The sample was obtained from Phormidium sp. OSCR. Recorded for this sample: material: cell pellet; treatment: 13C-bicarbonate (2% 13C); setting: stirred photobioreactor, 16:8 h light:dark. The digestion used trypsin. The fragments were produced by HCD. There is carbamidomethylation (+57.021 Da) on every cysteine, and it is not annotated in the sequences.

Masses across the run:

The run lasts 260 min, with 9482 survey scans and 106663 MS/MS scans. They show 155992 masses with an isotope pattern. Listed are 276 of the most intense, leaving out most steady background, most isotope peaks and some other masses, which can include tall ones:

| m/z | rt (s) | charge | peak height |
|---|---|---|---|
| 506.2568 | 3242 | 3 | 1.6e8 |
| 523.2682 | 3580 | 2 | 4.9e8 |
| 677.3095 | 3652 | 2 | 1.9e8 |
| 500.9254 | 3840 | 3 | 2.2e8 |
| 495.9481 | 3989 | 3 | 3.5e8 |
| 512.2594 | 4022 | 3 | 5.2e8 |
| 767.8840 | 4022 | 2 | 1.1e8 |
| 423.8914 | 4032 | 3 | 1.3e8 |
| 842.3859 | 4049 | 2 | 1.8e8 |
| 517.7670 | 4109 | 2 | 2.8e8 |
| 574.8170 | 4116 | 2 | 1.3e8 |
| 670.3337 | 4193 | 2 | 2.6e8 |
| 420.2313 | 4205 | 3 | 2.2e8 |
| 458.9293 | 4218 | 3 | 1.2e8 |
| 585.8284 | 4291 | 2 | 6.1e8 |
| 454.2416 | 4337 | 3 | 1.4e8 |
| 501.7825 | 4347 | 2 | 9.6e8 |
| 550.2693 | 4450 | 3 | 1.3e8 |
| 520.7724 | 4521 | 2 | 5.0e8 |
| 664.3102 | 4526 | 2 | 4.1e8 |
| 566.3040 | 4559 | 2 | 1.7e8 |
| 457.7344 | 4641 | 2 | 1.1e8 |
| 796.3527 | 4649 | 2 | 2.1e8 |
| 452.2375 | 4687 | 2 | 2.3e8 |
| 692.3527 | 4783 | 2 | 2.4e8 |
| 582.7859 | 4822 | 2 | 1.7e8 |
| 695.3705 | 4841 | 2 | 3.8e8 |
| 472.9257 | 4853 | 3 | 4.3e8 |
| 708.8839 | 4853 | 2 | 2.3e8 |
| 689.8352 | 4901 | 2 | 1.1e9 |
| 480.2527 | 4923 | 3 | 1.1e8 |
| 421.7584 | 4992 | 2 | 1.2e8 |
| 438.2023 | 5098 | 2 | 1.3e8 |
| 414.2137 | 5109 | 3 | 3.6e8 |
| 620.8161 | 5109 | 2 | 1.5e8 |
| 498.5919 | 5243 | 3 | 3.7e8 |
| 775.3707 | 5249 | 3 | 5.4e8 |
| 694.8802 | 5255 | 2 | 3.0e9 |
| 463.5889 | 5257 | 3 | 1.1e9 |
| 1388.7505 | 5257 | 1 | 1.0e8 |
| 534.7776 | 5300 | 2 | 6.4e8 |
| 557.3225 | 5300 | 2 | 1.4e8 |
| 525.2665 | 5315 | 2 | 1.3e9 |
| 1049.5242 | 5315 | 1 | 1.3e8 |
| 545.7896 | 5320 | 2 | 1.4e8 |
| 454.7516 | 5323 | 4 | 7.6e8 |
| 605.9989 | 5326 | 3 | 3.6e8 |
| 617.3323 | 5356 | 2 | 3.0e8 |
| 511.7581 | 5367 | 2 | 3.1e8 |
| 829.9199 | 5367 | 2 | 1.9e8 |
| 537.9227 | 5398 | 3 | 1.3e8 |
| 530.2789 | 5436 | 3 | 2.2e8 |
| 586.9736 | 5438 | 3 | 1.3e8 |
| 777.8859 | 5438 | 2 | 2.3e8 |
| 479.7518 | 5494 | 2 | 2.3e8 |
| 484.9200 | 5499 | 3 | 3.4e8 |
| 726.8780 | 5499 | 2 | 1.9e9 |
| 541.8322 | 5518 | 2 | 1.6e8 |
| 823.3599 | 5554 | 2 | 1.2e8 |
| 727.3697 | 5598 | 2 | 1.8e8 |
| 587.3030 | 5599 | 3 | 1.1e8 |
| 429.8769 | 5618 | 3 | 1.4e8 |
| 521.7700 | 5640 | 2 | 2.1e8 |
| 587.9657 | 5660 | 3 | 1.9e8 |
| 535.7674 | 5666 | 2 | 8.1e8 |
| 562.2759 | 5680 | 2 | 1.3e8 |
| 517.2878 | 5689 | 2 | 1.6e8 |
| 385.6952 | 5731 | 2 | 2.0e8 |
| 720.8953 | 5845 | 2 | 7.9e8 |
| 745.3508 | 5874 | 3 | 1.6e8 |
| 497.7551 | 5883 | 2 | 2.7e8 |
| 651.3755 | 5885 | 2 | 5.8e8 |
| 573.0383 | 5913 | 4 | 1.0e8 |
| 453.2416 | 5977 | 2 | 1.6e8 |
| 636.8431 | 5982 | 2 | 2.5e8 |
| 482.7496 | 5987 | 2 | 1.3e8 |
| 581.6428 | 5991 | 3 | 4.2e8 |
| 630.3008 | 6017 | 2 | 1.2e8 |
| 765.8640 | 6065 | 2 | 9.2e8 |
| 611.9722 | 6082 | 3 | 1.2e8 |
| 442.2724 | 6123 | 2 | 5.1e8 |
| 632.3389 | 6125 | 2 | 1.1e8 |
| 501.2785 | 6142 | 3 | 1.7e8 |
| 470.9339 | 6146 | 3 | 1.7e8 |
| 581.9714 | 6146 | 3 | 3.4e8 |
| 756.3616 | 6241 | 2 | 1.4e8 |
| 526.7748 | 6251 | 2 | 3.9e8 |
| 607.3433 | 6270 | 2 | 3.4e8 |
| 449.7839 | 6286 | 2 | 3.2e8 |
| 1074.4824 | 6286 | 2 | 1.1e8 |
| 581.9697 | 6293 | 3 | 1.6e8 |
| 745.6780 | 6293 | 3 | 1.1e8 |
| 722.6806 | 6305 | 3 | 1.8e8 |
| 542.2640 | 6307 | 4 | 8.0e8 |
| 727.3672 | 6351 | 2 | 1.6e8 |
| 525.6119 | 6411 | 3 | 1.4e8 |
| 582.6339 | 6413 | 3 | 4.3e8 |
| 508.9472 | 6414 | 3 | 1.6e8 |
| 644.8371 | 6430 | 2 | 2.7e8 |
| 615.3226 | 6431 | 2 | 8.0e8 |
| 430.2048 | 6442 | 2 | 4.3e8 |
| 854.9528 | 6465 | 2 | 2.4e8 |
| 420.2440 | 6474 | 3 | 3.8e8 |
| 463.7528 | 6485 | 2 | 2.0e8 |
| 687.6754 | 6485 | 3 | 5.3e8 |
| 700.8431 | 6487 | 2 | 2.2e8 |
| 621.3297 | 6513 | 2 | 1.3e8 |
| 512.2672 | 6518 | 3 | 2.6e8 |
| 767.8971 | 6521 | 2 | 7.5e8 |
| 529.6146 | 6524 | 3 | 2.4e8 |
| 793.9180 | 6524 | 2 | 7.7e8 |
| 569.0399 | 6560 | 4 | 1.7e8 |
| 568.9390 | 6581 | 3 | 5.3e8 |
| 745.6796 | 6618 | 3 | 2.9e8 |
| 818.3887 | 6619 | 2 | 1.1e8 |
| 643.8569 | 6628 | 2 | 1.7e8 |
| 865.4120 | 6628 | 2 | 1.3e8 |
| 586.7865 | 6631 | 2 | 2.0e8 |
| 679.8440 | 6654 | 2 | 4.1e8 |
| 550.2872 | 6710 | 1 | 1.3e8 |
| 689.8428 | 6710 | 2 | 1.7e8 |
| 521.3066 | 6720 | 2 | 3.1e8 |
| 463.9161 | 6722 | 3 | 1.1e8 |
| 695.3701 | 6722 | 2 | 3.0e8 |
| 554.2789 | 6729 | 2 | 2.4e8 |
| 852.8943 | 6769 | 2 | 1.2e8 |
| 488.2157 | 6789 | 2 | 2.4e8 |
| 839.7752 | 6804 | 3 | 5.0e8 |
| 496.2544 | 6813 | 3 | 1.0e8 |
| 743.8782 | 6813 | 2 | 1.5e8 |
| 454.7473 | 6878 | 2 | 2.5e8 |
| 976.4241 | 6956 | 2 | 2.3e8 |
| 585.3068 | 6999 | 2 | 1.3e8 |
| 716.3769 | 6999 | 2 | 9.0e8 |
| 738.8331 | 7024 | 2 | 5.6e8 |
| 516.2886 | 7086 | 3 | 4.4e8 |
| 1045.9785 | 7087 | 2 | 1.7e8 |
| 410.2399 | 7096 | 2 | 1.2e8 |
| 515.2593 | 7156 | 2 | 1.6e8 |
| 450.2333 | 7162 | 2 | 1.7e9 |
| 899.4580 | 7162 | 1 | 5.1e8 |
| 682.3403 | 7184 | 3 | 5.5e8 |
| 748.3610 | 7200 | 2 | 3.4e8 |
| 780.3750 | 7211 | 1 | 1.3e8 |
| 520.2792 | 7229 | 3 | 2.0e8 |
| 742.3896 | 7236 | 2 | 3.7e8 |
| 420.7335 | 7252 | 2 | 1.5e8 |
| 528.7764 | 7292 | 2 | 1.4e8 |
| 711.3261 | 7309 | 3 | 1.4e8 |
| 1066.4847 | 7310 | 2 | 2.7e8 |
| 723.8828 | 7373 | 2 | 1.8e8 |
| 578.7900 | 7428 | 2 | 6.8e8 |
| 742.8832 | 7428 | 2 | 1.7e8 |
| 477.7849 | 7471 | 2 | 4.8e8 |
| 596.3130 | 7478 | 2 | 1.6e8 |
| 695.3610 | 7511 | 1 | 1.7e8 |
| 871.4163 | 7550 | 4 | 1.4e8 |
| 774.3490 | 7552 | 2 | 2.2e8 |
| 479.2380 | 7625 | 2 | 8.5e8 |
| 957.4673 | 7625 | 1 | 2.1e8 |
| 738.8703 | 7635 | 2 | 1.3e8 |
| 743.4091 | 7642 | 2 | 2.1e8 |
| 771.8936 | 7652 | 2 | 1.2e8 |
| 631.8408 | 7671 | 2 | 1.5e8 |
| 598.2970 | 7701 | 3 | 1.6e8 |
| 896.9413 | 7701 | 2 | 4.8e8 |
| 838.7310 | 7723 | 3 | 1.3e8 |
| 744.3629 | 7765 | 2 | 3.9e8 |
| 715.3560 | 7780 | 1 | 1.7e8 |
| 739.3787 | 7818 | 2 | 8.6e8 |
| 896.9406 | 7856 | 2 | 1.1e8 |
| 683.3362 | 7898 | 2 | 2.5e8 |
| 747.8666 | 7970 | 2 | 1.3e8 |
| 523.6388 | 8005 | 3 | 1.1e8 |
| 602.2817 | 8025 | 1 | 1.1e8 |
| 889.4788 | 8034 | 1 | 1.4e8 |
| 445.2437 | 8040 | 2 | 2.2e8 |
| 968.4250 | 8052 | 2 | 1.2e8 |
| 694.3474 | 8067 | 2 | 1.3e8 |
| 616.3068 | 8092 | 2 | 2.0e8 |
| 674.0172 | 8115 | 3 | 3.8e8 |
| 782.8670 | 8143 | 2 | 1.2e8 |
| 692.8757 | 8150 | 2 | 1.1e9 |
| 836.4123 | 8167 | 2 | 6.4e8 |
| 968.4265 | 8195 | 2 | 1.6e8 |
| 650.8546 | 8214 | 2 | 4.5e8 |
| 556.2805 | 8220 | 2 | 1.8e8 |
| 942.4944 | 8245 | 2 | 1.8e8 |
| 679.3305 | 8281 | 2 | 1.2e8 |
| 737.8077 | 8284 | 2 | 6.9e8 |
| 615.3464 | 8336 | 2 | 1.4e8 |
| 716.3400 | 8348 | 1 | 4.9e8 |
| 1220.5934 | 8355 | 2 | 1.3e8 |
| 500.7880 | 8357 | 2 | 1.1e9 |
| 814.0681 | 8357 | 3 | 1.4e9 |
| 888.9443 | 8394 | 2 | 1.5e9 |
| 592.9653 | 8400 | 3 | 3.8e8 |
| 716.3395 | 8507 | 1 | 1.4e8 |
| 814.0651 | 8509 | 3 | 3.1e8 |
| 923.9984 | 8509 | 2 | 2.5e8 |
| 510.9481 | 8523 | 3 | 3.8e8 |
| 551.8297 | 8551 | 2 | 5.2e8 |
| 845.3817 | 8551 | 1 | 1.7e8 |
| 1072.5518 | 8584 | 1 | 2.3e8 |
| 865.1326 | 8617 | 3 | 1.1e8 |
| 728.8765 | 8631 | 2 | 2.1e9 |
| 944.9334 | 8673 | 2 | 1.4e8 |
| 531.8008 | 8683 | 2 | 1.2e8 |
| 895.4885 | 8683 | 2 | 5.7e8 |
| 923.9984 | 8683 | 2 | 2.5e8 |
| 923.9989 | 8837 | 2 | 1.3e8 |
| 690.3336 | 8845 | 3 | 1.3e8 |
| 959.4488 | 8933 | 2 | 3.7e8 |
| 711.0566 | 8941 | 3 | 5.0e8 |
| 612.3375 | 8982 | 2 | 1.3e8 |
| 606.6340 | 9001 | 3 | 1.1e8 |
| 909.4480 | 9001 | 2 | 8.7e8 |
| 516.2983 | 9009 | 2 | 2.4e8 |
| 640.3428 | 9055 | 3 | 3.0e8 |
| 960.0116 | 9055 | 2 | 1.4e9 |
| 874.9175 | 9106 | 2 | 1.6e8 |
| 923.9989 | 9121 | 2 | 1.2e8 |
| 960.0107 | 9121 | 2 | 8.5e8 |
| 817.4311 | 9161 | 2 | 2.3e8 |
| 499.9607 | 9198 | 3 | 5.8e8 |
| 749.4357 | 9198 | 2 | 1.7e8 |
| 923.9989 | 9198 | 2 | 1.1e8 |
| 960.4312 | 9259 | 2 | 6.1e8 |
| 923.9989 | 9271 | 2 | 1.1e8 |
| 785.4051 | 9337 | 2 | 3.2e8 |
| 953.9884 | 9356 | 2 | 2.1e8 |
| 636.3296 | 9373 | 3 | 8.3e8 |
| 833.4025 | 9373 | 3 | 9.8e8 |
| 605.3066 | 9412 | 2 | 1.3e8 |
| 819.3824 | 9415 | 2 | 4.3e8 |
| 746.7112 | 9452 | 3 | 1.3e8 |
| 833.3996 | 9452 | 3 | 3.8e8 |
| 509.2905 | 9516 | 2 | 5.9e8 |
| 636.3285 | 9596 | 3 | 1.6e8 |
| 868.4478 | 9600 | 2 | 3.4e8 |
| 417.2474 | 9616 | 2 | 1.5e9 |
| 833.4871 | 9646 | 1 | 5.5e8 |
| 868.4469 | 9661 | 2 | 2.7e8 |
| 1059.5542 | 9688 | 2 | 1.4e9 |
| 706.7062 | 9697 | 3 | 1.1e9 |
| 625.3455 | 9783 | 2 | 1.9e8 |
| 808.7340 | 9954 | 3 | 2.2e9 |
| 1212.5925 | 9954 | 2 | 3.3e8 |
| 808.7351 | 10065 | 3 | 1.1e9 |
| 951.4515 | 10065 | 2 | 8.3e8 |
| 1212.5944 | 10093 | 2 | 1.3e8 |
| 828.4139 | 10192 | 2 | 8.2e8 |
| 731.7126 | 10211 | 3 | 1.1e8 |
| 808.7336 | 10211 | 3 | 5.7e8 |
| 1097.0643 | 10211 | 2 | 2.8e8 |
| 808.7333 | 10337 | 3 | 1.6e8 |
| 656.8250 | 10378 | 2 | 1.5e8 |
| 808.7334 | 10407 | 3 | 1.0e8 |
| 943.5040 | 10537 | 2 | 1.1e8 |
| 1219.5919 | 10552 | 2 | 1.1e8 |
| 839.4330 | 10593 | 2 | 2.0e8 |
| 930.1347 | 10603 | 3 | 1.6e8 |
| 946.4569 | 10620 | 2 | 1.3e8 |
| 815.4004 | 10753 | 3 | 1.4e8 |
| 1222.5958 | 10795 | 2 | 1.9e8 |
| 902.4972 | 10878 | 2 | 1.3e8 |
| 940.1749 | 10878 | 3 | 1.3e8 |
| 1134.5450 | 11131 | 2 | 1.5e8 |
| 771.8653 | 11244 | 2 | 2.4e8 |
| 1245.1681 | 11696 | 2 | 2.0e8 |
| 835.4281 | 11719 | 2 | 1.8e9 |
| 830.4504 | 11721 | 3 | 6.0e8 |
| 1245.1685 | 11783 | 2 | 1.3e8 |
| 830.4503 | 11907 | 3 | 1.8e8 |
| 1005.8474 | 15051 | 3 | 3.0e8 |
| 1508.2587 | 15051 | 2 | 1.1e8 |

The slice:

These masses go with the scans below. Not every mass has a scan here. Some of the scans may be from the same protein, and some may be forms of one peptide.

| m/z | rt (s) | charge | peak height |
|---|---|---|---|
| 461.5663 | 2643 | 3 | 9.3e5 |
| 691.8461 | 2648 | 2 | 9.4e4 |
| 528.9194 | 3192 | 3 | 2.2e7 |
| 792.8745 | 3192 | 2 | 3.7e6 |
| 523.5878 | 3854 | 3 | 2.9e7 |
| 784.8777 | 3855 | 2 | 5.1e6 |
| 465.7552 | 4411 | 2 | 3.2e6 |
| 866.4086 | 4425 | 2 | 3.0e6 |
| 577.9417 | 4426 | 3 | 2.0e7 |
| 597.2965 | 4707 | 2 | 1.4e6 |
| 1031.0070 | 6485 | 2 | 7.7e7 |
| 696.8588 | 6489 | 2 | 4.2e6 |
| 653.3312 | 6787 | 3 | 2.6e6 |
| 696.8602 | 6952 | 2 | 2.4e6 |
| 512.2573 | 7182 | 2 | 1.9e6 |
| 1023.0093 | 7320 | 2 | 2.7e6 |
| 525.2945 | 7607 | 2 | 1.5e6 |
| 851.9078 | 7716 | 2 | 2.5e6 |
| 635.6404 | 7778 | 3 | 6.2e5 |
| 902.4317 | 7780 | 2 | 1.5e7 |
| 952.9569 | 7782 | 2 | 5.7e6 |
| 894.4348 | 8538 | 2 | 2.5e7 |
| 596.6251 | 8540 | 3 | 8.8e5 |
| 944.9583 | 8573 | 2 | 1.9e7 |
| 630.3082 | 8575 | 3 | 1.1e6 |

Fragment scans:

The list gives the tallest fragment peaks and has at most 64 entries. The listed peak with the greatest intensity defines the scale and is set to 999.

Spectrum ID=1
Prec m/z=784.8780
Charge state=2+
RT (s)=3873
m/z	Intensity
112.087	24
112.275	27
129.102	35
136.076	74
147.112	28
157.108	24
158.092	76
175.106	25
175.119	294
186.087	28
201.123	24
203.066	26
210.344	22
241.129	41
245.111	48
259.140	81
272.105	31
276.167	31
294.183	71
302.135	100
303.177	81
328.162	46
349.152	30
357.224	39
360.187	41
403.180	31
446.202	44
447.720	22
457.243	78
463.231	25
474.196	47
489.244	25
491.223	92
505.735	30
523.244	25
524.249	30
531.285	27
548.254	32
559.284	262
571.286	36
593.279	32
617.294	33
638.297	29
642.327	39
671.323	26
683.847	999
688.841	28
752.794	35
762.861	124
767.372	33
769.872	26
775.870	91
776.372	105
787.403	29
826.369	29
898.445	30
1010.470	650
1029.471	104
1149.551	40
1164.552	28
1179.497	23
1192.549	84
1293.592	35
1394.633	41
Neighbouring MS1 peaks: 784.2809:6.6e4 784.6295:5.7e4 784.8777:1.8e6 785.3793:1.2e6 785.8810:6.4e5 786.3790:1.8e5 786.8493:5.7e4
Annotation: y1 175.119 | y2 276.167 | y5 671.323 | y12^2 683.847 | b2 203.066 | b9 898.445 | b10 1029.471 | b11 1192.549 | b12 1293.592 | b13 1394.633 | y1-18 157.108 | y1-17 158.092 | y2-17 259.140 | y3-17 360.187 | y4-17 523.244 | b8-17 767.372 | b12-18^2 638.297 | a11 1164.552 | prec-18^2 775.870 | prec-17^2 776.372 | Imm-R-17 112.087 | Imm-Y 136.076
Potential peptides:
#1 SDITRPGGNMYTTR: 85%
#2 other: 15%

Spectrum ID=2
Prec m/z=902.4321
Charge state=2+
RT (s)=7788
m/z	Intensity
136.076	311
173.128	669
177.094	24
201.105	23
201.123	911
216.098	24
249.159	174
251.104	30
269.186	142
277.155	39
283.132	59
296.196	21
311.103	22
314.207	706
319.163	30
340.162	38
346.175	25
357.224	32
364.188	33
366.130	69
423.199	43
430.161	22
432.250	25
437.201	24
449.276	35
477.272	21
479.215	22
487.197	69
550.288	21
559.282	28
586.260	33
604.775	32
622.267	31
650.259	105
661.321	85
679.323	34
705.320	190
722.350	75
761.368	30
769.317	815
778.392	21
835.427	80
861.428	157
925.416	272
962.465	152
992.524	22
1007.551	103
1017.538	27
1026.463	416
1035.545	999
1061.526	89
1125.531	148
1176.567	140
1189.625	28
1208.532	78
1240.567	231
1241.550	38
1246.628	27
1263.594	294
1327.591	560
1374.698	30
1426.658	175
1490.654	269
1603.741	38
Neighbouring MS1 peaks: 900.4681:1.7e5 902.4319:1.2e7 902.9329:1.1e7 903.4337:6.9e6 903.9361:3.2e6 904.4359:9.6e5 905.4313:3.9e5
Annotation: y2 283.132 | y3 430.161 | y10 1125.531 | y11 1240.567 | y12 1327.591 | y13 1490.654 | y14 1603.741 | b2 201.123 | b3 314.207 | b4 477.272 | b6 679.323 | b13 1374.698 | b14^2 761.368 | y11-64 1176.567 | y12-64 1263.594 | y13-64 1426.658 | b3-18 296.196 | b6-18 661.321 | a2 173.128 | a4 449.276 | int LY-28 249.159 | int YS 251.104 | int LY 277.155 | int M[Oxidation]Y 311.103 | int LYS-18 346.175 | int LYS 364.188 | int YSD 366.130 | int LYSD 479.215 | Imm-Y 136.076
Potential peptides:
#1 SLLYSDITRPGGNM[Oxidation]YT: 90%

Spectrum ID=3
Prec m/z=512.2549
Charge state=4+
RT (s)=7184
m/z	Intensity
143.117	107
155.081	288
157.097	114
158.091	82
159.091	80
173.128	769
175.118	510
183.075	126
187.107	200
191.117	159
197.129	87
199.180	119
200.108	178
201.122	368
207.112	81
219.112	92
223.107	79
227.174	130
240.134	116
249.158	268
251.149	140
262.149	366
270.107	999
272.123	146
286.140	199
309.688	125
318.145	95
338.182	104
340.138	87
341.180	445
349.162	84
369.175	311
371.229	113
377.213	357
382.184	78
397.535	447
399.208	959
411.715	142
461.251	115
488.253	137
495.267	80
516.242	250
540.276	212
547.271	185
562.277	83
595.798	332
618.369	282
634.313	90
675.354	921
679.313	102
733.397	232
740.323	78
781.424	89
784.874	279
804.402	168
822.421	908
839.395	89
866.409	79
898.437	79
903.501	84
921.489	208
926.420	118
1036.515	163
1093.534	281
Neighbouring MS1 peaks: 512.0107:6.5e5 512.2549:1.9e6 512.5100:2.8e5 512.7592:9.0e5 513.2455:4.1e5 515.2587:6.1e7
Annotation: y1 175.118 | y3 377.213 | y4 540.276 | y14^2 784.874 | y15^2 866.409 | b2 201.122 | y1-17 158.091 | a2 173.128
Potential peptides:
#1 SLLYSDITRPGGNMYTTR with an M+1 precursor: 65%
#2 SLLYSDITRPGGN[Deamidated]MYTTR: 10%
#3 other: 25%
The 1 Da shift has two readings: isotope or deamidation.

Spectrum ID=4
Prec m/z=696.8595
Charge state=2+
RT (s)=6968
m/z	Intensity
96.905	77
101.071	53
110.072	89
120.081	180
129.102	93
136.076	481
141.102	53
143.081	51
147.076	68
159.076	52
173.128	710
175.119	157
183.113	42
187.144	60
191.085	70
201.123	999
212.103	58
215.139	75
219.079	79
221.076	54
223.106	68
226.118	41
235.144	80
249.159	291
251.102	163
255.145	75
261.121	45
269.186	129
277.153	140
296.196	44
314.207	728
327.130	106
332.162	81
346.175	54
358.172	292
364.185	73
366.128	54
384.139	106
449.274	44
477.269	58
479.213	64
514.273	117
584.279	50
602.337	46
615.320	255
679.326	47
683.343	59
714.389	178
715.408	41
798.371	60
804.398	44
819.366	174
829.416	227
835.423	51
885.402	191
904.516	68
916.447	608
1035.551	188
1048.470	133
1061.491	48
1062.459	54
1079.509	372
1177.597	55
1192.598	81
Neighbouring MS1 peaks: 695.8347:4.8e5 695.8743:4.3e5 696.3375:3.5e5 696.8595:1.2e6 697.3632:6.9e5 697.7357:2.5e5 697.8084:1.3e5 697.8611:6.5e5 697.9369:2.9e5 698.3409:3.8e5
Compared with scan 2, the neutral mass is about 411.15 Da lighter. Shared peaks include that scan's b2, b3, b4 and b6. Moved by the same mass: that scan's y10 to 714.389 (y7 here), y11 to 829.416 (y8 here), y12 to 916.447 (y9 here), y13 to 1079.509 (y10 here), y14 to 1192.598 (y11 here).
Annotation: y7 714.389 | y8 829.416 | y9 916.447 | y10 1079.509 | y11 1192.598 | b2 201.123 | b3 314.207 | b4 477.269 | b6 679.326 | y4-17 327.130 | y6-17 584.279 | y10-18 1061.491 | b2-18 183.113 | b3-18 296.196 | a2 173.128 | a4 449.274 | int IT-28 187.144 | int PGG 212.103 | int IT 215.139 | int YS-28 223.106 | int LY-28 249.159 | int YS 251.102 | int LY 277.153 | int LYS-18 346.175 | int LYS 364.185 | int YSD 366.128 | int LYSD 479.213 | Imm-Y 136.076
Potential peptides:
#1 SLLYSDITRPGGN: 90%

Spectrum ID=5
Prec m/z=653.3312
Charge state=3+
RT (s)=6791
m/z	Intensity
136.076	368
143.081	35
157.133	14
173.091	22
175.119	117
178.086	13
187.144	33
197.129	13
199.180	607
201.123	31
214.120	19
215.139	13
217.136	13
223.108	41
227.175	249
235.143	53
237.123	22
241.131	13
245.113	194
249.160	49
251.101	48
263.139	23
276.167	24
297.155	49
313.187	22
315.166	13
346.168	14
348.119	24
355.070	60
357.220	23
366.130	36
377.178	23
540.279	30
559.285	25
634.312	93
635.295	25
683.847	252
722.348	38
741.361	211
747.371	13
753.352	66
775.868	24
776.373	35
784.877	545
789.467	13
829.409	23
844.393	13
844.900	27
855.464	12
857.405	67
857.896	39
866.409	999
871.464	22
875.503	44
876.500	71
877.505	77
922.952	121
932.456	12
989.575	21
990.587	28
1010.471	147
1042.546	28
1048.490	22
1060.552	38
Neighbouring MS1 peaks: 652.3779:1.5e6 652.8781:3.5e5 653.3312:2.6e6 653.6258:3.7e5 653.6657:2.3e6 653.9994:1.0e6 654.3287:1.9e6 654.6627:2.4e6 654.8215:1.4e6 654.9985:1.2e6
Relative to scan 1, this peptide measures about 389.23 Da heavier. Recurring here: that scan's y1, y2 and y12^2.
Annotation: y1 175.119 | y2 276.167 | y4 540.279 | y12^2 683.847 | y13^2 741.361 | y14^2 784.877 | y15^2 866.409 | y16^2 922.952 | b2 227.175 | y14-18^2 775.868 | y15-18^2 857.405 | y15-17^2 857.896 | b9-17 1042.546 | a2 199.180 | int IT-28 187.144 | int IT-18 197.129 | int IT 215.139 | int YS-28 223.108 | int YS 251.101 | int YSD-18 348.119 | int YSD 366.130 | Imm-Y 136.076 | y14-18^2+i 776.373
Potential peptides:
#1 LLYSDITRPGGNMYTTR: 99%

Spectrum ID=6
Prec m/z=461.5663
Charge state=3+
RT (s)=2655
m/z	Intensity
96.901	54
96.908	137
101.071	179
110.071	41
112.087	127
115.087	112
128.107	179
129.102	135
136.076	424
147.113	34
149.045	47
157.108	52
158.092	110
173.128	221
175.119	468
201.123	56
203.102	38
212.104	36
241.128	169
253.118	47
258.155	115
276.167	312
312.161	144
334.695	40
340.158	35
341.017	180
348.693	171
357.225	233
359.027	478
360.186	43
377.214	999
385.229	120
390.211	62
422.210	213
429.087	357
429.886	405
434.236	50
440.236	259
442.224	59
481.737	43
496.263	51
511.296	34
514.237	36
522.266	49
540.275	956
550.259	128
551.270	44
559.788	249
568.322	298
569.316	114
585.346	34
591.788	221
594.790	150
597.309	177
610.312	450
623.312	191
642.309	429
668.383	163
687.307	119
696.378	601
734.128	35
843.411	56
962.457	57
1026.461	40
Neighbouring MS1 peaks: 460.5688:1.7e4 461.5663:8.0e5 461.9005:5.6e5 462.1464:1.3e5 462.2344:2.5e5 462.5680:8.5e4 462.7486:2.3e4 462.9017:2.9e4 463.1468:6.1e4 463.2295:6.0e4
Relative to scan 1, this peptide measures about 186.06 Da lighter. Recurring here: scan 1's y1 and y2. Shifted by that mass: scan 1's b10 to 843.411 (b8 here).
Annotation: y1 175.119 | y2 276.167 | y3 377.214 | y4 540.275 | y5 687.307 | b7 696.378 | b7^2 348.693 | b8 843.411 | b8^2 422.210 | y1-18 157.108 | y1-17 158.092 | y2-18 258.155 | y3-17 360.186 | y4-18 522.266 | y5-64 623.312 | a7 668.383 | prec-64^3 440.236 | int PGG 212.104 | Imm-R-17 112.087 | Imm-Y 136.076
Potential peptides:
#1 ITRPGGNM[Oxidation]YTTR: 90%

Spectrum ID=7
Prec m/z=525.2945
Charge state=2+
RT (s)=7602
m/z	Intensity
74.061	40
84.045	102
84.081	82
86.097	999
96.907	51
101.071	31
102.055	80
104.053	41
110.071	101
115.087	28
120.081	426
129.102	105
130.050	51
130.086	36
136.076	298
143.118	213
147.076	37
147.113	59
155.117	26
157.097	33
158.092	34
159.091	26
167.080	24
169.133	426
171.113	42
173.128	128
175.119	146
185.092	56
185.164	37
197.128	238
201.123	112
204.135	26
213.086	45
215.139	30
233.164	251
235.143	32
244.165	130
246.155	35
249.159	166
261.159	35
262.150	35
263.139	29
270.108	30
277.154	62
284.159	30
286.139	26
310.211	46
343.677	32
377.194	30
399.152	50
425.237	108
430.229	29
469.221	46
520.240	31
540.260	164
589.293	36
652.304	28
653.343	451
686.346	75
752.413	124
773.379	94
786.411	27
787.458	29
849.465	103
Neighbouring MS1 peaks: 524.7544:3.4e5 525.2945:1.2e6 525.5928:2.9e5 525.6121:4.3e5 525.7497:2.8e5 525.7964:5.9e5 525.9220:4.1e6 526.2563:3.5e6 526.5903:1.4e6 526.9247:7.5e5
Annotation: y1 175.119 | y3 469.221 | y4 540.260 | y5 653.343 | y6 752.413 | y7 849.465 | y7^2 425.237 | b2 201.123 | y1-17 158.092 | a2 173.128 | int SP-28 157.097 | int SP-18 167.080 | int PV-28 169.133 | int SP 185.092 | int PV 197.128 | int SPV 284.159 | int PVL 310.211 | Imm-L/I 86.097 | Imm-M 104.053 | Imm-Y 136.076
Potential peptides:
#1 LSPVLAMYR: 99%

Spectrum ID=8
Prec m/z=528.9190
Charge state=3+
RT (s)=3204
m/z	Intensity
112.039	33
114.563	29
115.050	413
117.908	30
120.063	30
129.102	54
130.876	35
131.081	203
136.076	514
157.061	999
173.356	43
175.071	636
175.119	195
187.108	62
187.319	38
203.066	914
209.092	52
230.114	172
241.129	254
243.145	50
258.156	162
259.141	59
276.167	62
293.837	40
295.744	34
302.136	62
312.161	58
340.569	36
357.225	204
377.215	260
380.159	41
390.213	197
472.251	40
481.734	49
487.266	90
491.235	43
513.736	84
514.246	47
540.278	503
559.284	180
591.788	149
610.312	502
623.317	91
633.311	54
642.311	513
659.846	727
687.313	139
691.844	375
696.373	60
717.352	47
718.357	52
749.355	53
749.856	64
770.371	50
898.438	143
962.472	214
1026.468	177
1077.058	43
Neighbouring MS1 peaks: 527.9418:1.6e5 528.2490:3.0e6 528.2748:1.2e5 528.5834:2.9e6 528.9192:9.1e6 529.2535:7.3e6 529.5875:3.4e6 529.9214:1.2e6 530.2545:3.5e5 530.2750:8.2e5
Against scan 1, this peptide measures about 15.99 Da heavier. Recurring here: that scan's b2, b9, y1 and y2. Shifted by that mass, divided by the ion's charge: scan 1's y5 to 687.313, y12^2 to 691.844.
Annotation: y1 175.119 | y2 276.167 | y3 377.215 | y4 540.278 | y5 687.313 | y12^2 691.844 | y13^2 749.355 | b2 203.066 | b9 898.438 | y2-18 258.156 | y2-17 259.141 | y5-64 623.317 | y12-64^2 659.846 | a2 175.071 | Imm-Y 136.076 | y13^2+i 749.856
Potential peptides:
#1 SDITRPGGNM[Oxidation]YTTR: 99%

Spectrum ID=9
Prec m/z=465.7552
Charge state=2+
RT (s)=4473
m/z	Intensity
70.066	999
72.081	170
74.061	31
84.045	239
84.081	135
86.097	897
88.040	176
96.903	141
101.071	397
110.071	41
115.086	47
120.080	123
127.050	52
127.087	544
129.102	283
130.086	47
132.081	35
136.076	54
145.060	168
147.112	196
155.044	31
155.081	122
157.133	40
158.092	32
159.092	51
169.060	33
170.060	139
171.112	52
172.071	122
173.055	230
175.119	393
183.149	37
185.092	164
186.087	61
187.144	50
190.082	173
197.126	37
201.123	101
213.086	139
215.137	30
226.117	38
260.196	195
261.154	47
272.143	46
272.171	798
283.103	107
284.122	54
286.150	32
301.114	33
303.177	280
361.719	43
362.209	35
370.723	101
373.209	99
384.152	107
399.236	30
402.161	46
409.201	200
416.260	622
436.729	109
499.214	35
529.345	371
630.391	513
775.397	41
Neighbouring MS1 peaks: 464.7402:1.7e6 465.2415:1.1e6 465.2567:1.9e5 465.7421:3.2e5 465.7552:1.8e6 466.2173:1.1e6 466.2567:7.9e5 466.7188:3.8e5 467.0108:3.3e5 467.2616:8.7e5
Annotation: y1 175.119 | y2 303.177 | y3 416.260 | y4 529.345 | y5 630.391 | b2 173.055 | b3 301.114 | b4 402.161 | y1-17 158.092 | y2-17 286.150 | y3-17 399.236 | y6-18^2 370.723 | b2-18 155.044 | b3-18 283.103 | b4-18 384.152 | a1 88.040 | a2 145.060 | Imm-T 74.061 | Imm-Q-17 84.045 | Imm-L/I 86.097 | Imm-Q 101.071
Potential peptides:
#1 DGQTLLQR: 99%

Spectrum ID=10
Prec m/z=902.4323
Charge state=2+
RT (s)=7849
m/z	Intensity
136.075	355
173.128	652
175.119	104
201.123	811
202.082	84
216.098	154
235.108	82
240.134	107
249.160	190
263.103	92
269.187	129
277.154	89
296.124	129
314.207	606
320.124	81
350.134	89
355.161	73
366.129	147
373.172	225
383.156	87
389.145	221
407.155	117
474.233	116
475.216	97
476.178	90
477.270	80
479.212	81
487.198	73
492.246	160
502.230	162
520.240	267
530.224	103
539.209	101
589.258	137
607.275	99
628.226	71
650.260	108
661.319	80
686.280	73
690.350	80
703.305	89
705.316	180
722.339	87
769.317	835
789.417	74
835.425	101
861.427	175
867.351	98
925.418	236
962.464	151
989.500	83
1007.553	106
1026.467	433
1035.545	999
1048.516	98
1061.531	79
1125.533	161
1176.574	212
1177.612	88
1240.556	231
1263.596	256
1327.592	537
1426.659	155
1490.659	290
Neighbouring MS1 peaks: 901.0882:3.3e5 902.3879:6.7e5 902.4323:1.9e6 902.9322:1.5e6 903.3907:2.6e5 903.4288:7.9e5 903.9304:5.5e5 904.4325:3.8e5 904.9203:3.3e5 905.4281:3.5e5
The same precursor as scan 2. Recurring here: that scan's b2, b3, b4, y10, y11, y12 and y13.
Annotation: y10 1125.533 | y11 1240.556 | y12 1327.592 | y13 1490.659 | b2 201.123 | b3 314.207 | b4 477.270 | y10-64 1061.531 | y12-64 1263.596 | y13-64 1426.659 | b6-18 661.319 | a2 173.128 | int YSD 366.129 | int LYSD 479.212 | Imm-Y 136.075
Potential peptides:
#1 SLLYSDITRPGGNM[Oxidation]YT: 80%
#2 other: 20%

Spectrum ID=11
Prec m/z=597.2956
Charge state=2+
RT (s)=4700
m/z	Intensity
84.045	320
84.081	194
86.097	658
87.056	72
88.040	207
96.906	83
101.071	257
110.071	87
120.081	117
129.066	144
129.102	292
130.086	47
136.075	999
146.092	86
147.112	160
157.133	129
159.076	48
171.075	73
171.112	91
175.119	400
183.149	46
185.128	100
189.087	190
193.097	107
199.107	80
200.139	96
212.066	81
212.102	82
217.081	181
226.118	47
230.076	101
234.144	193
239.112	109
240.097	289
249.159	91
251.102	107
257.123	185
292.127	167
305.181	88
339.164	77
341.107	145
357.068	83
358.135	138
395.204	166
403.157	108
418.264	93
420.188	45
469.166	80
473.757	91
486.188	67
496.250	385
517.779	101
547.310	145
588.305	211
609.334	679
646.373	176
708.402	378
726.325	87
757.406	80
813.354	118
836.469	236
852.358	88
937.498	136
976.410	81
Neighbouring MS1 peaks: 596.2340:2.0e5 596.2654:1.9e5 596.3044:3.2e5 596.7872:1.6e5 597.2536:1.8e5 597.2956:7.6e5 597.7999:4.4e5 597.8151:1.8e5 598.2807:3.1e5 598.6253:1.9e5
Annotation: y1 175.119 | y3 395.204 | y4 496.250 | y5 609.334 | y6 708.402 | b2 230.076 | b3 358.135 | b4 486.188 | y8-18^2 473.757 | b2-18 212.066 | b3-17 341.107 | b4-17 469.166 | a1 88.040 | int TG 159.076 | int QQ 257.123 | Imm-Q-17 84.045 | Imm-L/I 86.097 | Imm-N 87.056 | Imm-Q 101.071 | Imm-Y 136.075
Potential peptides:
#1 DNQQVITGYR: 90%

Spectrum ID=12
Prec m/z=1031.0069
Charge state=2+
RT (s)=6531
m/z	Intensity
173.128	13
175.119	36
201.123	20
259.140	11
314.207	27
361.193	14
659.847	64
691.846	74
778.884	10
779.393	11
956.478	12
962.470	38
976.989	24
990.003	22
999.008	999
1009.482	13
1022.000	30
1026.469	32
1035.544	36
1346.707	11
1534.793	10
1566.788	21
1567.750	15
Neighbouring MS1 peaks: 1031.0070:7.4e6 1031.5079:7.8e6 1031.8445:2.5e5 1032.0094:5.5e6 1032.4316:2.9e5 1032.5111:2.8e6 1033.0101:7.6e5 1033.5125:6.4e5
Annotation: y1 175.119 | y12^2 691.846 | b2 201.123 | b3 314.207 | y2-17 259.140 | y12-64^2 659.847 | a2 173.128 | prec-64^2 999.008 | prec-18^2 1022.000
Potential peptides:
#1 SLLYSDITRPGGNM[Oxidation]YTTR: 60%
#2 other: 40%

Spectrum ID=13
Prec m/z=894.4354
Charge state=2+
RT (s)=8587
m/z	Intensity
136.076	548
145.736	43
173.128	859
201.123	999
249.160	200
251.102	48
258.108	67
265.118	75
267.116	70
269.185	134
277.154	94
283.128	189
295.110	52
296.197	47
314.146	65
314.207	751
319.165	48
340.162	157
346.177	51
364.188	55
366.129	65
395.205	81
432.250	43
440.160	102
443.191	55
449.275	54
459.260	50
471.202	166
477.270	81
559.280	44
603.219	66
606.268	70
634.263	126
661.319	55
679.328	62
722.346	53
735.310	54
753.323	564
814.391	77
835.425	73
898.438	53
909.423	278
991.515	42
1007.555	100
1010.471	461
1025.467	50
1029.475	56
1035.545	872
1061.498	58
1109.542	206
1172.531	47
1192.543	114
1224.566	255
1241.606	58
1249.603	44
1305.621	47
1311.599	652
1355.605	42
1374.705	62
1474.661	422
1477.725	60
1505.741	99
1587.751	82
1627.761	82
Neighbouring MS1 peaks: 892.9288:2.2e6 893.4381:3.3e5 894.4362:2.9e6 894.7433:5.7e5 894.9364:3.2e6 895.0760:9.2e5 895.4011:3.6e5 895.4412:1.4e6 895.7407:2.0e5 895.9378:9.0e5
Relative to scan 2, the neutral mass is about 15.99 Da lighter. Recurring here: that scan's b2, b3, b4, b6, b13 and y2. Moved by the same mass: scan 2's y10 to 1109.542, y11 to 1224.566, y12 to 1311.599, y13 to 1474.661, y14 to 1587.751.
Annotation: y2 283.128 | y10 1109.542 | y11 1224.566 | y12 1311.599 | y13 1474.661 | y14 1587.751 | b2 201.123 | b3 314.207 | b4 477.270 | b6 679.328 | b13 1374.705 | b14 1505.741 | y2-18 265.118 | b3-18 296.197 | b4-18 459.260 | b6-18 661.319 | a2 173.128 | a4 449.275 | int LY-28 249.160 | int YS 251.102 | int MY-28 267.116 | int LY 277.154 | int MY 295.110 | int LYS-18 346.177 | int LYS 364.188 | int YSD 366.129 | Imm-Y 136.076
Potential peptides:
#1 SLLYSDITRPGGNMYT: 90%

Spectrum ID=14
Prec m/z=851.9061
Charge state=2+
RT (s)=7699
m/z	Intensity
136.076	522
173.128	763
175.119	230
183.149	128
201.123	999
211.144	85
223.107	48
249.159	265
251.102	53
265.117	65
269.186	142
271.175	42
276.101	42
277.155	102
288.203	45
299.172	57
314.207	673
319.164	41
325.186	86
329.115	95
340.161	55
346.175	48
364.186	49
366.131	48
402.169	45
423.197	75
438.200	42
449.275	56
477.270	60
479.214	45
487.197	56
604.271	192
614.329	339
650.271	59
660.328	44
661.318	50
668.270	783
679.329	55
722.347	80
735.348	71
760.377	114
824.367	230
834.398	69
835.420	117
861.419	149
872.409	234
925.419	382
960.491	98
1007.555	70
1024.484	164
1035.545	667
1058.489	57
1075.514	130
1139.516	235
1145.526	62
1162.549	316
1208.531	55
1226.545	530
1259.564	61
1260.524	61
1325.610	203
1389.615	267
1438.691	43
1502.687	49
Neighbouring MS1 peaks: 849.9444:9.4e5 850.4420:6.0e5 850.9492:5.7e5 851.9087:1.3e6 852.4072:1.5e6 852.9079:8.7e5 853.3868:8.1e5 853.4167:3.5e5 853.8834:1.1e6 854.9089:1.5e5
Against scan 2, the neutral mass is about 101.05 Da lighter. Recurring here: scan 2's b2, b3, b4 and b6. Shifted by that mass: that scan's y3 to 329.115 (y2 here), y10 to 1024.484 (y9 here), y11 to 1139.516 (y10 here), y12 to 1226.545 (y11 here), y13 to 1389.615 (y12 here).
Annotation: y2 329.115 | y9 1024.484 | y10 1139.516 | y11 1226.545 | y12 1389.615 | y13 1502.687 | b2 201.123 | b3 314.207 | b4 477.270 | b6 679.329 | y2-64 265.117 | y9-64 960.491 | y10-64 1075.514 | y11-64 1162.549 | y11-18 1208.531 | y12-64 1325.610 | y13-64 1438.691 | b6-18 661.318 | a2 173.128 | a4 449.275 | int YS-28 223.107 | int LY-28 249.159 | int YS 251.102 | int LY 277.155 | int LYS-18 346.175 | int LYS 364.186 | int YSD 366.131 | int LYSD 479.214 | Imm-Y 136.076
Potential peptides:
#1 SLLYSDITRPGGNM[Oxidation]Y: 80%
#2 other: 20%

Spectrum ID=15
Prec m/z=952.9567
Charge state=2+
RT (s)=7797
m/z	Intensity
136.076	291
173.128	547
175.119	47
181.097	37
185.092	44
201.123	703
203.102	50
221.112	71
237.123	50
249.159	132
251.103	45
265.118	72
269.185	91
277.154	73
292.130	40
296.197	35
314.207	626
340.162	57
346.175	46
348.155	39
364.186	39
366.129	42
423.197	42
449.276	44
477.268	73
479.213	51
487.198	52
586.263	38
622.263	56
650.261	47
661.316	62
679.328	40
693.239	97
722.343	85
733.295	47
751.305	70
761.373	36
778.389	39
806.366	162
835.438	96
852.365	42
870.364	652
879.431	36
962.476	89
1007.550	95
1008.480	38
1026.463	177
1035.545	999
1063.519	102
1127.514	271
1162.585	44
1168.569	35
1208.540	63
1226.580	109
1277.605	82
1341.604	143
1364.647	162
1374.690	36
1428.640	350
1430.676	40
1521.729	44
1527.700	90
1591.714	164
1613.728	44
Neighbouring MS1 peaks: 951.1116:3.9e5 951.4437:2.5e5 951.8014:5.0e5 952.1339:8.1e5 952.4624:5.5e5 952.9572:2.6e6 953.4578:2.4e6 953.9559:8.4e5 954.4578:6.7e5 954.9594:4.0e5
Compared with scan 2, the neutral mass is about 101.05 Da heavier. Recurring here: scan 2's b2, b3, b4, b6, b13 and b14^2. Moved by the same mass: that scan's y10 to 1226.580 (y11 here), y11 to 1341.604 (y12 here), y12 to 1428.640 (y13 here), y13 to 1591.714 (y14 here).
Annotation: y2 221.112 | y11 1226.580 | y12 1341.604 | y13 1428.640 | y14 1591.714 | b2 201.123 | b3 314.207 | b4 477.268 | b6 679.328 | b13 1374.690 | b14 1521.729 | b14^2 761.373 | y2-18 203.102 | y11-64 1162.585 | y12-64 1277.605 | y13-64 1364.647 | y14-64 1527.700 | b3-18 296.197 | b6-18 661.316 | a2 173.128 | a4 449.276 | int YT-28 237.123 | int LY-28 249.159 | int YS 251.103 | int YT 265.118 | int LY 277.154 | int LYS-18 346.175 | int LYS 364.186 | int YSD 366.129 | int LYSD 479.213 | Imm-Y 136.076
Potential peptides:
#1 SLLYSDITRPGGNM[Oxidation]YTT: 99%

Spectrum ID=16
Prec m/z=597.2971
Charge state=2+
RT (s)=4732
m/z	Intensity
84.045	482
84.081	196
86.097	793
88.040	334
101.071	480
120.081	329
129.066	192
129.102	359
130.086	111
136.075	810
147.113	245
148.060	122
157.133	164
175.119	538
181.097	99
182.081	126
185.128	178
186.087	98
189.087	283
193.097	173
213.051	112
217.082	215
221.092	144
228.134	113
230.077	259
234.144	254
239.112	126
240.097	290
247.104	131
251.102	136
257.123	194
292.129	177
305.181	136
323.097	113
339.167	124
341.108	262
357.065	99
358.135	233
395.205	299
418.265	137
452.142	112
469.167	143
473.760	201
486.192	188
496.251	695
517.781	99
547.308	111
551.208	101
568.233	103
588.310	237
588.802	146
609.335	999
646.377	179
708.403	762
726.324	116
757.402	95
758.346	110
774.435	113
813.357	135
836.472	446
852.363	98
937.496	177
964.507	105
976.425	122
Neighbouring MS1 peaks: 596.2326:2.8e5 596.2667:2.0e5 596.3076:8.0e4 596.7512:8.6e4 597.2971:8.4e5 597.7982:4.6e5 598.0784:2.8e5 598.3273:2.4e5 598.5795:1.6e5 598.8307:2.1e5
The same precursor as scan 11. Recurring here: scan 11's b2, b3, b4, y1, y3, y4, y5 and y6.
Annotation: y1 175.119 | y3 395.205 | y4 496.251 | y5 609.335 | y6 708.403 | b2 230.077 | b3 358.135 | b4 486.192 | y8-18^2 473.760 | b2-17 213.051 | b3-17 341.108 | b4-17 469.167 | b5-17 568.233 | a1 88.040 | int GY-28 193.097 | int GY 221.092 | int QV 228.134 | int QQ 257.123 | Imm-Q-17 84.045 | Imm-L/I 86.097 | Imm-Q 101.071 | Imm-Y 136.075
Potential peptides:
#1 DNQQVITGYR: 99%

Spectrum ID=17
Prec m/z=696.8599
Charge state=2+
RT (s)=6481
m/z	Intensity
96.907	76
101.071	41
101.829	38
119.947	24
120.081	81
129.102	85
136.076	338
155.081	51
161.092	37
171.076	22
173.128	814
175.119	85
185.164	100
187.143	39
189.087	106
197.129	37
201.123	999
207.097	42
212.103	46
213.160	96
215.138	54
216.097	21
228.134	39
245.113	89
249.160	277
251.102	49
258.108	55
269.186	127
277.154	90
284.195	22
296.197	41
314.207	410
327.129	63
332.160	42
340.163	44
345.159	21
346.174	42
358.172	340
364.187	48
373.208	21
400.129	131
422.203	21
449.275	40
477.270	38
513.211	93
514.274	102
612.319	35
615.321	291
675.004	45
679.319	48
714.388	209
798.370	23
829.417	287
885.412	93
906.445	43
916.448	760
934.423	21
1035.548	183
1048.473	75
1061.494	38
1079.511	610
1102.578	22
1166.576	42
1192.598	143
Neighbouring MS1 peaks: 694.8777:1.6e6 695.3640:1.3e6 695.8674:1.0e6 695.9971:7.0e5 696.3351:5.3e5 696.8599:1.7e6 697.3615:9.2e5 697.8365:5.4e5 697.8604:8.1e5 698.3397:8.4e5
Same precursor as scan 4, but 8 min earlier. Recurring here: that scan's b2, b3, b4, y7, y8, y9, y10 and y11.
Annotation: y7 714.388 | y8 829.417 | y9 916.448 | y10 1079.511 | y11 1192.598 | b2 201.123 | b3 314.207 | b4 477.270 | y4-17 327.129 | y10-18 1061.494 | b3-18 296.197 | a2 173.128 | a4 449.275 | int PG 155.081 | int IT-28 187.143 | int IT-18 197.129 | int PGG 212.103 | int IT 215.138 | int LY-28 249.160 | int YS 251.102 | int LY 277.154 | int LYS-18 346.174 | int LYS 364.187 | Imm-Y 136.076
Potential peptides:
#1 SLLYSDITRPGGN: 90%

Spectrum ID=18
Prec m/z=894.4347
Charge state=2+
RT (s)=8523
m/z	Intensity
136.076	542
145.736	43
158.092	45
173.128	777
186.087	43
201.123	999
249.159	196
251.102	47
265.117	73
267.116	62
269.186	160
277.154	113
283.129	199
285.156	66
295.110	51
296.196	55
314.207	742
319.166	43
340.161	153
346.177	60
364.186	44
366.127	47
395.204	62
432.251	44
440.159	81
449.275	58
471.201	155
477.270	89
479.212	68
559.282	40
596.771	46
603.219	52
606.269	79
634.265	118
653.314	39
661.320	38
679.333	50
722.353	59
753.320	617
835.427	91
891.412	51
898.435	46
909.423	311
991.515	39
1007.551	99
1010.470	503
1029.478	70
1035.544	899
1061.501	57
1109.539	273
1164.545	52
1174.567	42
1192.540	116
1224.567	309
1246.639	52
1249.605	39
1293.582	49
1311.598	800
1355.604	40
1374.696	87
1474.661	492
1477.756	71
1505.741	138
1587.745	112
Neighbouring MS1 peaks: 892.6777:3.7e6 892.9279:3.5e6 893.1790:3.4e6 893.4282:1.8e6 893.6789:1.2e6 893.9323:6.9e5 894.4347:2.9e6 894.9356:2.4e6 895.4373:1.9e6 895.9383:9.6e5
Same precursor as scan 13. The peaks in common include scan 13's b13, b14, y2, y10, y11, y12, y13 and y14.
Annotation: y2 283.129 | y10 1109.539 | y11 1224.567 | y12 1311.598 | y13 1474.661 | y14 1587.745 | b2 201.123 | b3 314.207 | b4 477.270 | b6 679.333 | b13 1374.696 | b14 1505.741 | y2-18 265.117 | y12-18 1293.582 | b3-18 296.196 | b6-18 661.320 | a2 173.128 | a4 449.275 | int LY-28 249.159 | int YS 251.102 | int MY-28 267.116 | int LY 277.154 | int MY 295.110 | int LYS-18 346.177 | int LYS 364.186 | int YSD 366.127 | int LYSD 479.212 | Imm-Y 136.076
Potential peptides:
#1 SLLYSDITRPGGNMYT: 90%

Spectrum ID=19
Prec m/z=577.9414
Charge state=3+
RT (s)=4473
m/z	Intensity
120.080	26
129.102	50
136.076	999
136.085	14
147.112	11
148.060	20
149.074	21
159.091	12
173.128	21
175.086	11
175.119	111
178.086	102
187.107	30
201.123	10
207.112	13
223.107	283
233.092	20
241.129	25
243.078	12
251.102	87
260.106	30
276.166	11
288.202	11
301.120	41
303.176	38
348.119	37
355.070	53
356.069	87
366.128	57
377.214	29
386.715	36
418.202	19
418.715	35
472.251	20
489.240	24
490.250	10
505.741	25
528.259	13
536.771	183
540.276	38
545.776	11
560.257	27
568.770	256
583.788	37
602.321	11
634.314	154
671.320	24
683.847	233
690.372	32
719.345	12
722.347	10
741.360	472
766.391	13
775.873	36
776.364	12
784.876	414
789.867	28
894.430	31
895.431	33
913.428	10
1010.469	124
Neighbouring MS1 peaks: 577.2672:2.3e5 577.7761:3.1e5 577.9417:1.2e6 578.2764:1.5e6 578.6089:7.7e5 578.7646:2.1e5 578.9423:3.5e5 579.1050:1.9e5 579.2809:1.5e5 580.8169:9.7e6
Relative to scan 1, this peptide measures about 163.06 Da heavier. The peaks in common include that scan's y1, y2, y5 and y12^2. Shifted by that mass: that scan's b2 to 366.128 (b3 here).
Annotation: y1 175.119 | y2 276.166 | y3 377.214 | y4 540.276 | y5 671.320 | y12^2 683.847 | y13^2 741.360 | y14^2 784.876 | b2 251.102 | b3 366.128 | y14-18^2 775.873 | y14-17^2 776.364 | b2-18 233.092 | b3-18 348.119 | a2 223.107 | Imm-Y 136.076
Potential peptides:
#1 YSDITRPGGNMYTTR: 99%

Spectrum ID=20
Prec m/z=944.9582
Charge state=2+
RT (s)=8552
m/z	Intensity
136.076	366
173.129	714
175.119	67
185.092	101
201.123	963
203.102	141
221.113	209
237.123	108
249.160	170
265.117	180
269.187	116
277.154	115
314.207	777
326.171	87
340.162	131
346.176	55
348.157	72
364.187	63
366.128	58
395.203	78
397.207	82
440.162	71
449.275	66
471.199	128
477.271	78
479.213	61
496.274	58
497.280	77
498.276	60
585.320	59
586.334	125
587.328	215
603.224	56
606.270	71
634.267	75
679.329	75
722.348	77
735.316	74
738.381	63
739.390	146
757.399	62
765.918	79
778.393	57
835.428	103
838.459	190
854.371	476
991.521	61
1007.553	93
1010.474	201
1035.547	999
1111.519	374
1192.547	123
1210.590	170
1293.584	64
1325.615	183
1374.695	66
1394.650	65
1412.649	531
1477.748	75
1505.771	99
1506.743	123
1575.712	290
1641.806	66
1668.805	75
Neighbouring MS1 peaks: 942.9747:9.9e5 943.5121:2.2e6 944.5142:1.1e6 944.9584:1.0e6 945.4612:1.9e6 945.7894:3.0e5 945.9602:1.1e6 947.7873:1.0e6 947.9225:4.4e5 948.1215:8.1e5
Compared with scan 15, this peptide measures about 16.00 Da lighter. Recurring here: that scan's b2, b3, b4, b6, b13 and y2. Shifted by that mass: scan 15's y11 to 1210.590, y12 to 1325.615, y13 to 1412.649, y14 to 1575.712.
Annotation: y2 221.113 | y11 1210.590 | y12 1325.615 | y13 1412.649 | y14 1575.712 | b2 201.123 | b3 314.207 | b4 477.271 | b6 679.329 | b13 1374.695 | b15 1668.805 | y2-18 203.102 | y13-18 1394.650 | a2 173.129 | a4 449.275 | int YT-28 237.123 | int LY-28 249.160 | int YT 265.117 | int LY 277.154 | int LYS-18 346.176 | int LYS 364.187 | int YSD 366.128 | int LYSD 479.213 | Imm-Y 136.076
Potential peptides:
#1 SLLYSDITRPGGNMYTT: 99%

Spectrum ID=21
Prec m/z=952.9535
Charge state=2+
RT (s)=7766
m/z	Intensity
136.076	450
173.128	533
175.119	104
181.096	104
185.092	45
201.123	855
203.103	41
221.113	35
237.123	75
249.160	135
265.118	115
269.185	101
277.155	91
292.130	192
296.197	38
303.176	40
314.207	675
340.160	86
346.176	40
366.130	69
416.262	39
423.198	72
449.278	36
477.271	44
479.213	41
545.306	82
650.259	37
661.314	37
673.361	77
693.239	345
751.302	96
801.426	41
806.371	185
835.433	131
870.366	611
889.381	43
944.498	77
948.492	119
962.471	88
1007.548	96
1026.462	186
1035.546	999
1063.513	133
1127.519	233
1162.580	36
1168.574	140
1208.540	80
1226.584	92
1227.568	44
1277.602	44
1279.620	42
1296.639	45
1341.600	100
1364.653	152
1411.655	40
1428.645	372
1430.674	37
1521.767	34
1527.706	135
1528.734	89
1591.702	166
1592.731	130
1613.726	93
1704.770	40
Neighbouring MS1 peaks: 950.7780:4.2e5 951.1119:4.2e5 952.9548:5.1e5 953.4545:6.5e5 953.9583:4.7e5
The same precursor as scan 15. Recurring here: that scan's b2, b3, b4, y2, y11, y12, y13 and y14.
Annotation: y2 221.113 | y11 1226.584 | y12 1341.600 | y13 1428.645 | y14 1591.702 | b2 201.123 | b3 314.207 | b4 477.271 | y2-18 203.103 | y11-64 1162.580 | y13-64 1364.653 | y14-64 1527.706 | b3-18 296.197 | b6-18 661.314 | a2 173.128 | a4 449.278 | int YSD 366.130 | int LYSD 479.213 | Imm-Y 136.076
Potential peptides:
#1 SLLYSDITRPGGNM[Oxidation]YTT: 90%

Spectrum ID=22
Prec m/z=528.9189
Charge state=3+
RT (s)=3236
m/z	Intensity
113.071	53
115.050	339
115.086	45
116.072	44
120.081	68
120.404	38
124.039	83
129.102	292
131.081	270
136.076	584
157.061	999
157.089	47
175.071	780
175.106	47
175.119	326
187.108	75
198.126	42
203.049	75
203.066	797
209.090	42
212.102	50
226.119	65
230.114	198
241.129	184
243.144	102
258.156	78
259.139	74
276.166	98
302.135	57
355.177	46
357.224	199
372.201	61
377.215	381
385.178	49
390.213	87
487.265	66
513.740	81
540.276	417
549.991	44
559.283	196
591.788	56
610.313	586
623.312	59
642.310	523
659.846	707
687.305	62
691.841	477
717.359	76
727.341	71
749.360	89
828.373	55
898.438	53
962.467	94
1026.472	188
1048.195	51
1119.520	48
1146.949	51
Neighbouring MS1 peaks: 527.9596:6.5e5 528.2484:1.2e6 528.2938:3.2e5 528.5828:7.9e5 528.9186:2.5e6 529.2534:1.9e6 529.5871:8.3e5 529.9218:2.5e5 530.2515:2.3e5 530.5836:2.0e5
Same precursor as scan 8. The peaks in common include scan 8's b9, y1, y2, y3, y4, y5, y12^2 and y13^2.
Annotation: y1 175.119 | y2 276.166 | y3 377.215 | y4 540.276 | y5 687.305 | y12^2 691.841 | y13^2 749.360 | b2 203.066 | b9 898.438 | y2-18 258.156 | y2-17 259.139 | y5-64 623.312 | y12-64^2 659.846 | y13-64^2 717.359 | a2 175.071 | int PGG 212.102 | Imm-Y 136.076
Potential peptides:
#1 SDITRPGGNM[Oxidation]YTTR: 99%

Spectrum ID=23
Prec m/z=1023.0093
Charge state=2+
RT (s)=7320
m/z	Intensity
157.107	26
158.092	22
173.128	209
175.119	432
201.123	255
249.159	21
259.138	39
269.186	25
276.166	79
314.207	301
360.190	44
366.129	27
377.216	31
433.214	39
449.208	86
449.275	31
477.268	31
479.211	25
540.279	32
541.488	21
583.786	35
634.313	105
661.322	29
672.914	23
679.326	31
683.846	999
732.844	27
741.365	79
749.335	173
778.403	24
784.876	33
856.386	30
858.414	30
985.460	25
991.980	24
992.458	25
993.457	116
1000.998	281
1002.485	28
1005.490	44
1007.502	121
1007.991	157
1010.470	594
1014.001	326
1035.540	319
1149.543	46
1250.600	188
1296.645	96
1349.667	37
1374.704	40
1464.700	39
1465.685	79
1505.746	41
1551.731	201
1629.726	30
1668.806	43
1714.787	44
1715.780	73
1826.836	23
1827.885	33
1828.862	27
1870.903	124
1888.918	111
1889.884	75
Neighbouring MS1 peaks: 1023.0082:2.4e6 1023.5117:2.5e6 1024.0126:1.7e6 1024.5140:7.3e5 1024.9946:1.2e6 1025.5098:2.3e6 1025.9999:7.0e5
Compared with scan 5, the neutral mass is about 87.03 Da heavier. The peaks in common include that scan's y1, y2, y4, y12^2, y13^2 and y14^2. Shifted by that mass: that scan's b2 to 314.207 (b3 here).
Annotation: y1 175.119 | y2 276.166 | y3 377.216 | y4 540.279 | y12^2 683.846 | y13^2 741.365 | y14^2 784.876 | b2 201.123 | b3 314.207 | b4 477.268 | b6 679.326 | b13 1374.704 | b14 1505.746 | b15 1668.806 | b17 1870.903 | y1-18 157.107 | y1-17 158.092 | y2-17 259.138 | y3-17 360.190 | y12-17 1349.667 | y13-17 1464.700 | y13-17^2 732.844 | y14-17 1551.731 | y15-17 1714.787 | y16-17 1827.885 | b6-18 661.322 | a2 173.128 | a4 449.275 | prec-18^2 1014.001 | int YSD 366.129 | int LYSD 479.211 | y15-17+i 1715.780
Potential peptides:
#1 SLLYSDITRPGGNMYTTR: 99%

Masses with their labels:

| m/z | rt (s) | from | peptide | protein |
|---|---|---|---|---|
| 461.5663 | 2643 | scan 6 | ITRPGGNM[Oxidation]YTTR | Allophycocyanin subunit beta (A0A1U7JAP1) |
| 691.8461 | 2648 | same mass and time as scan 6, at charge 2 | ITRPGGNM[Oxidation]YTTR | Allophycocyanin subunit beta (A0A1U7JAP1) |
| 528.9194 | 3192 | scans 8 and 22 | SDITRPGGNM[Oxidation]YTTR | Allophycocyanin subunit beta (A0A1U7JAP1) |
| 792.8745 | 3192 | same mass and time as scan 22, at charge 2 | SDITRPGGNM[Oxidation]YTTR | Allophycocyanin subunit beta (A0A1U7JAP1) |
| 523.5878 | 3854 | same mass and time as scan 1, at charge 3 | SDITRPGGNMYTTR | Allophycocyanin subunit beta (A0A1U7JAP1) |
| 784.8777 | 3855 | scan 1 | SDITRPGGNMYTTR | Allophycocyanin subunit beta (A0A1U7JAP1) |
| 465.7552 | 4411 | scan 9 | DGQTLLQR | - |
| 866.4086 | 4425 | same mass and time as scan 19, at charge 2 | YSDITRPGGNMYTTR | Allophycocyanin subunit beta (A0A1U7JAP1) |
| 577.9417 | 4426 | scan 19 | YSDITRPGGNMYTTR | Allophycocyanin subunit beta (A0A1U7JAP1) |
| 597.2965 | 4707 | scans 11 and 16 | DNQQVITGYR | - |
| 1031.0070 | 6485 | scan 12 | SLLYSDITRPGGNM[Oxidation]YTTR (uncertain) | Allophycocyanin subunit beta (A0A1U7JAP1), if the peptide is right |
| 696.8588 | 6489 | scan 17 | SLLYSDITRPGGN | Allophycocyanin subunit beta (A0A1U7JAP1) |
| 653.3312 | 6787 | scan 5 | LLYSDITRPGGNMYTTR | Allophycocyanin subunit beta (A0A1U7JAP1) |
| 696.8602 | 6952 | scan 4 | SLLYSDITRPGGN | Allophycocyanin subunit beta (A0A1U7JAP1) |
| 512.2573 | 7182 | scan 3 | SLLYSDITRPGGNMYTTR with an M+1 precursor (uncertain) | Allophycocyanin subunit beta (A0A1U7JAP1), if the peptide is right |
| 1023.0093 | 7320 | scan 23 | SLLYSDITRPGGNMYTTR | Allophycocyanin subunit beta (A0A1U7JAP1) |
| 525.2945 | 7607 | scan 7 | LSPVLAMYR | - |
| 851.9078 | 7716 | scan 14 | SLLYSDITRPGGNM[Oxidation]Y (uncertain) | Allophycocyanin subunit beta (A0A1U7JAP1), if the peptide is right |
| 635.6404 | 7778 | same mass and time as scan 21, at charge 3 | SLLYSDITRPGGNM[Oxidation]YTT | Allophycocyanin subunit beta (A0A1U7JAP1) |
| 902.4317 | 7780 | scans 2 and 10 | SLLYSDITRPGGNM[Oxidation]YT | Allophycocyanin subunit beta (A0A1U7JAP1) |
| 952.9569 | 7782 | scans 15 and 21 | SLLYSDITRPGGNM[Oxidation]YTT | Allophycocyanin subunit beta (A0A1U7JAP1) |
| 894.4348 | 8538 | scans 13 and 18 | SLLYSDITRPGGNMYT | Allophycocyanin subunit beta (A0A1U7JAP1) |
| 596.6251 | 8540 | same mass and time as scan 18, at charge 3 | SLLYSDITRPGGNMYT | Allophycocyanin subunit beta (A0A1U7JAP1) |
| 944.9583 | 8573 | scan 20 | SLLYSDITRPGGNMYTT | Allophycocyanin subunit beta (A0A1U7JAP1) |
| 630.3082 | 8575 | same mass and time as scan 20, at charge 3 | SLLYSDITRPGGNMYTT | Allophycocyanin subunit beta (A0A1U7JAP1) |

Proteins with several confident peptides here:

- Scans 1, 2, 4, 5, 6, 8, 13, 15, 17, 18, 19, 20, 21, 22 and 23: 8 peptides of Allophycocyanin subunit beta (NIES30_01780, A0A1U7JAP1, Phormidium tenue). These scans cover residues 59-76 of its 161 residues. Scans 3, 10, 12 and 14 may belong here too.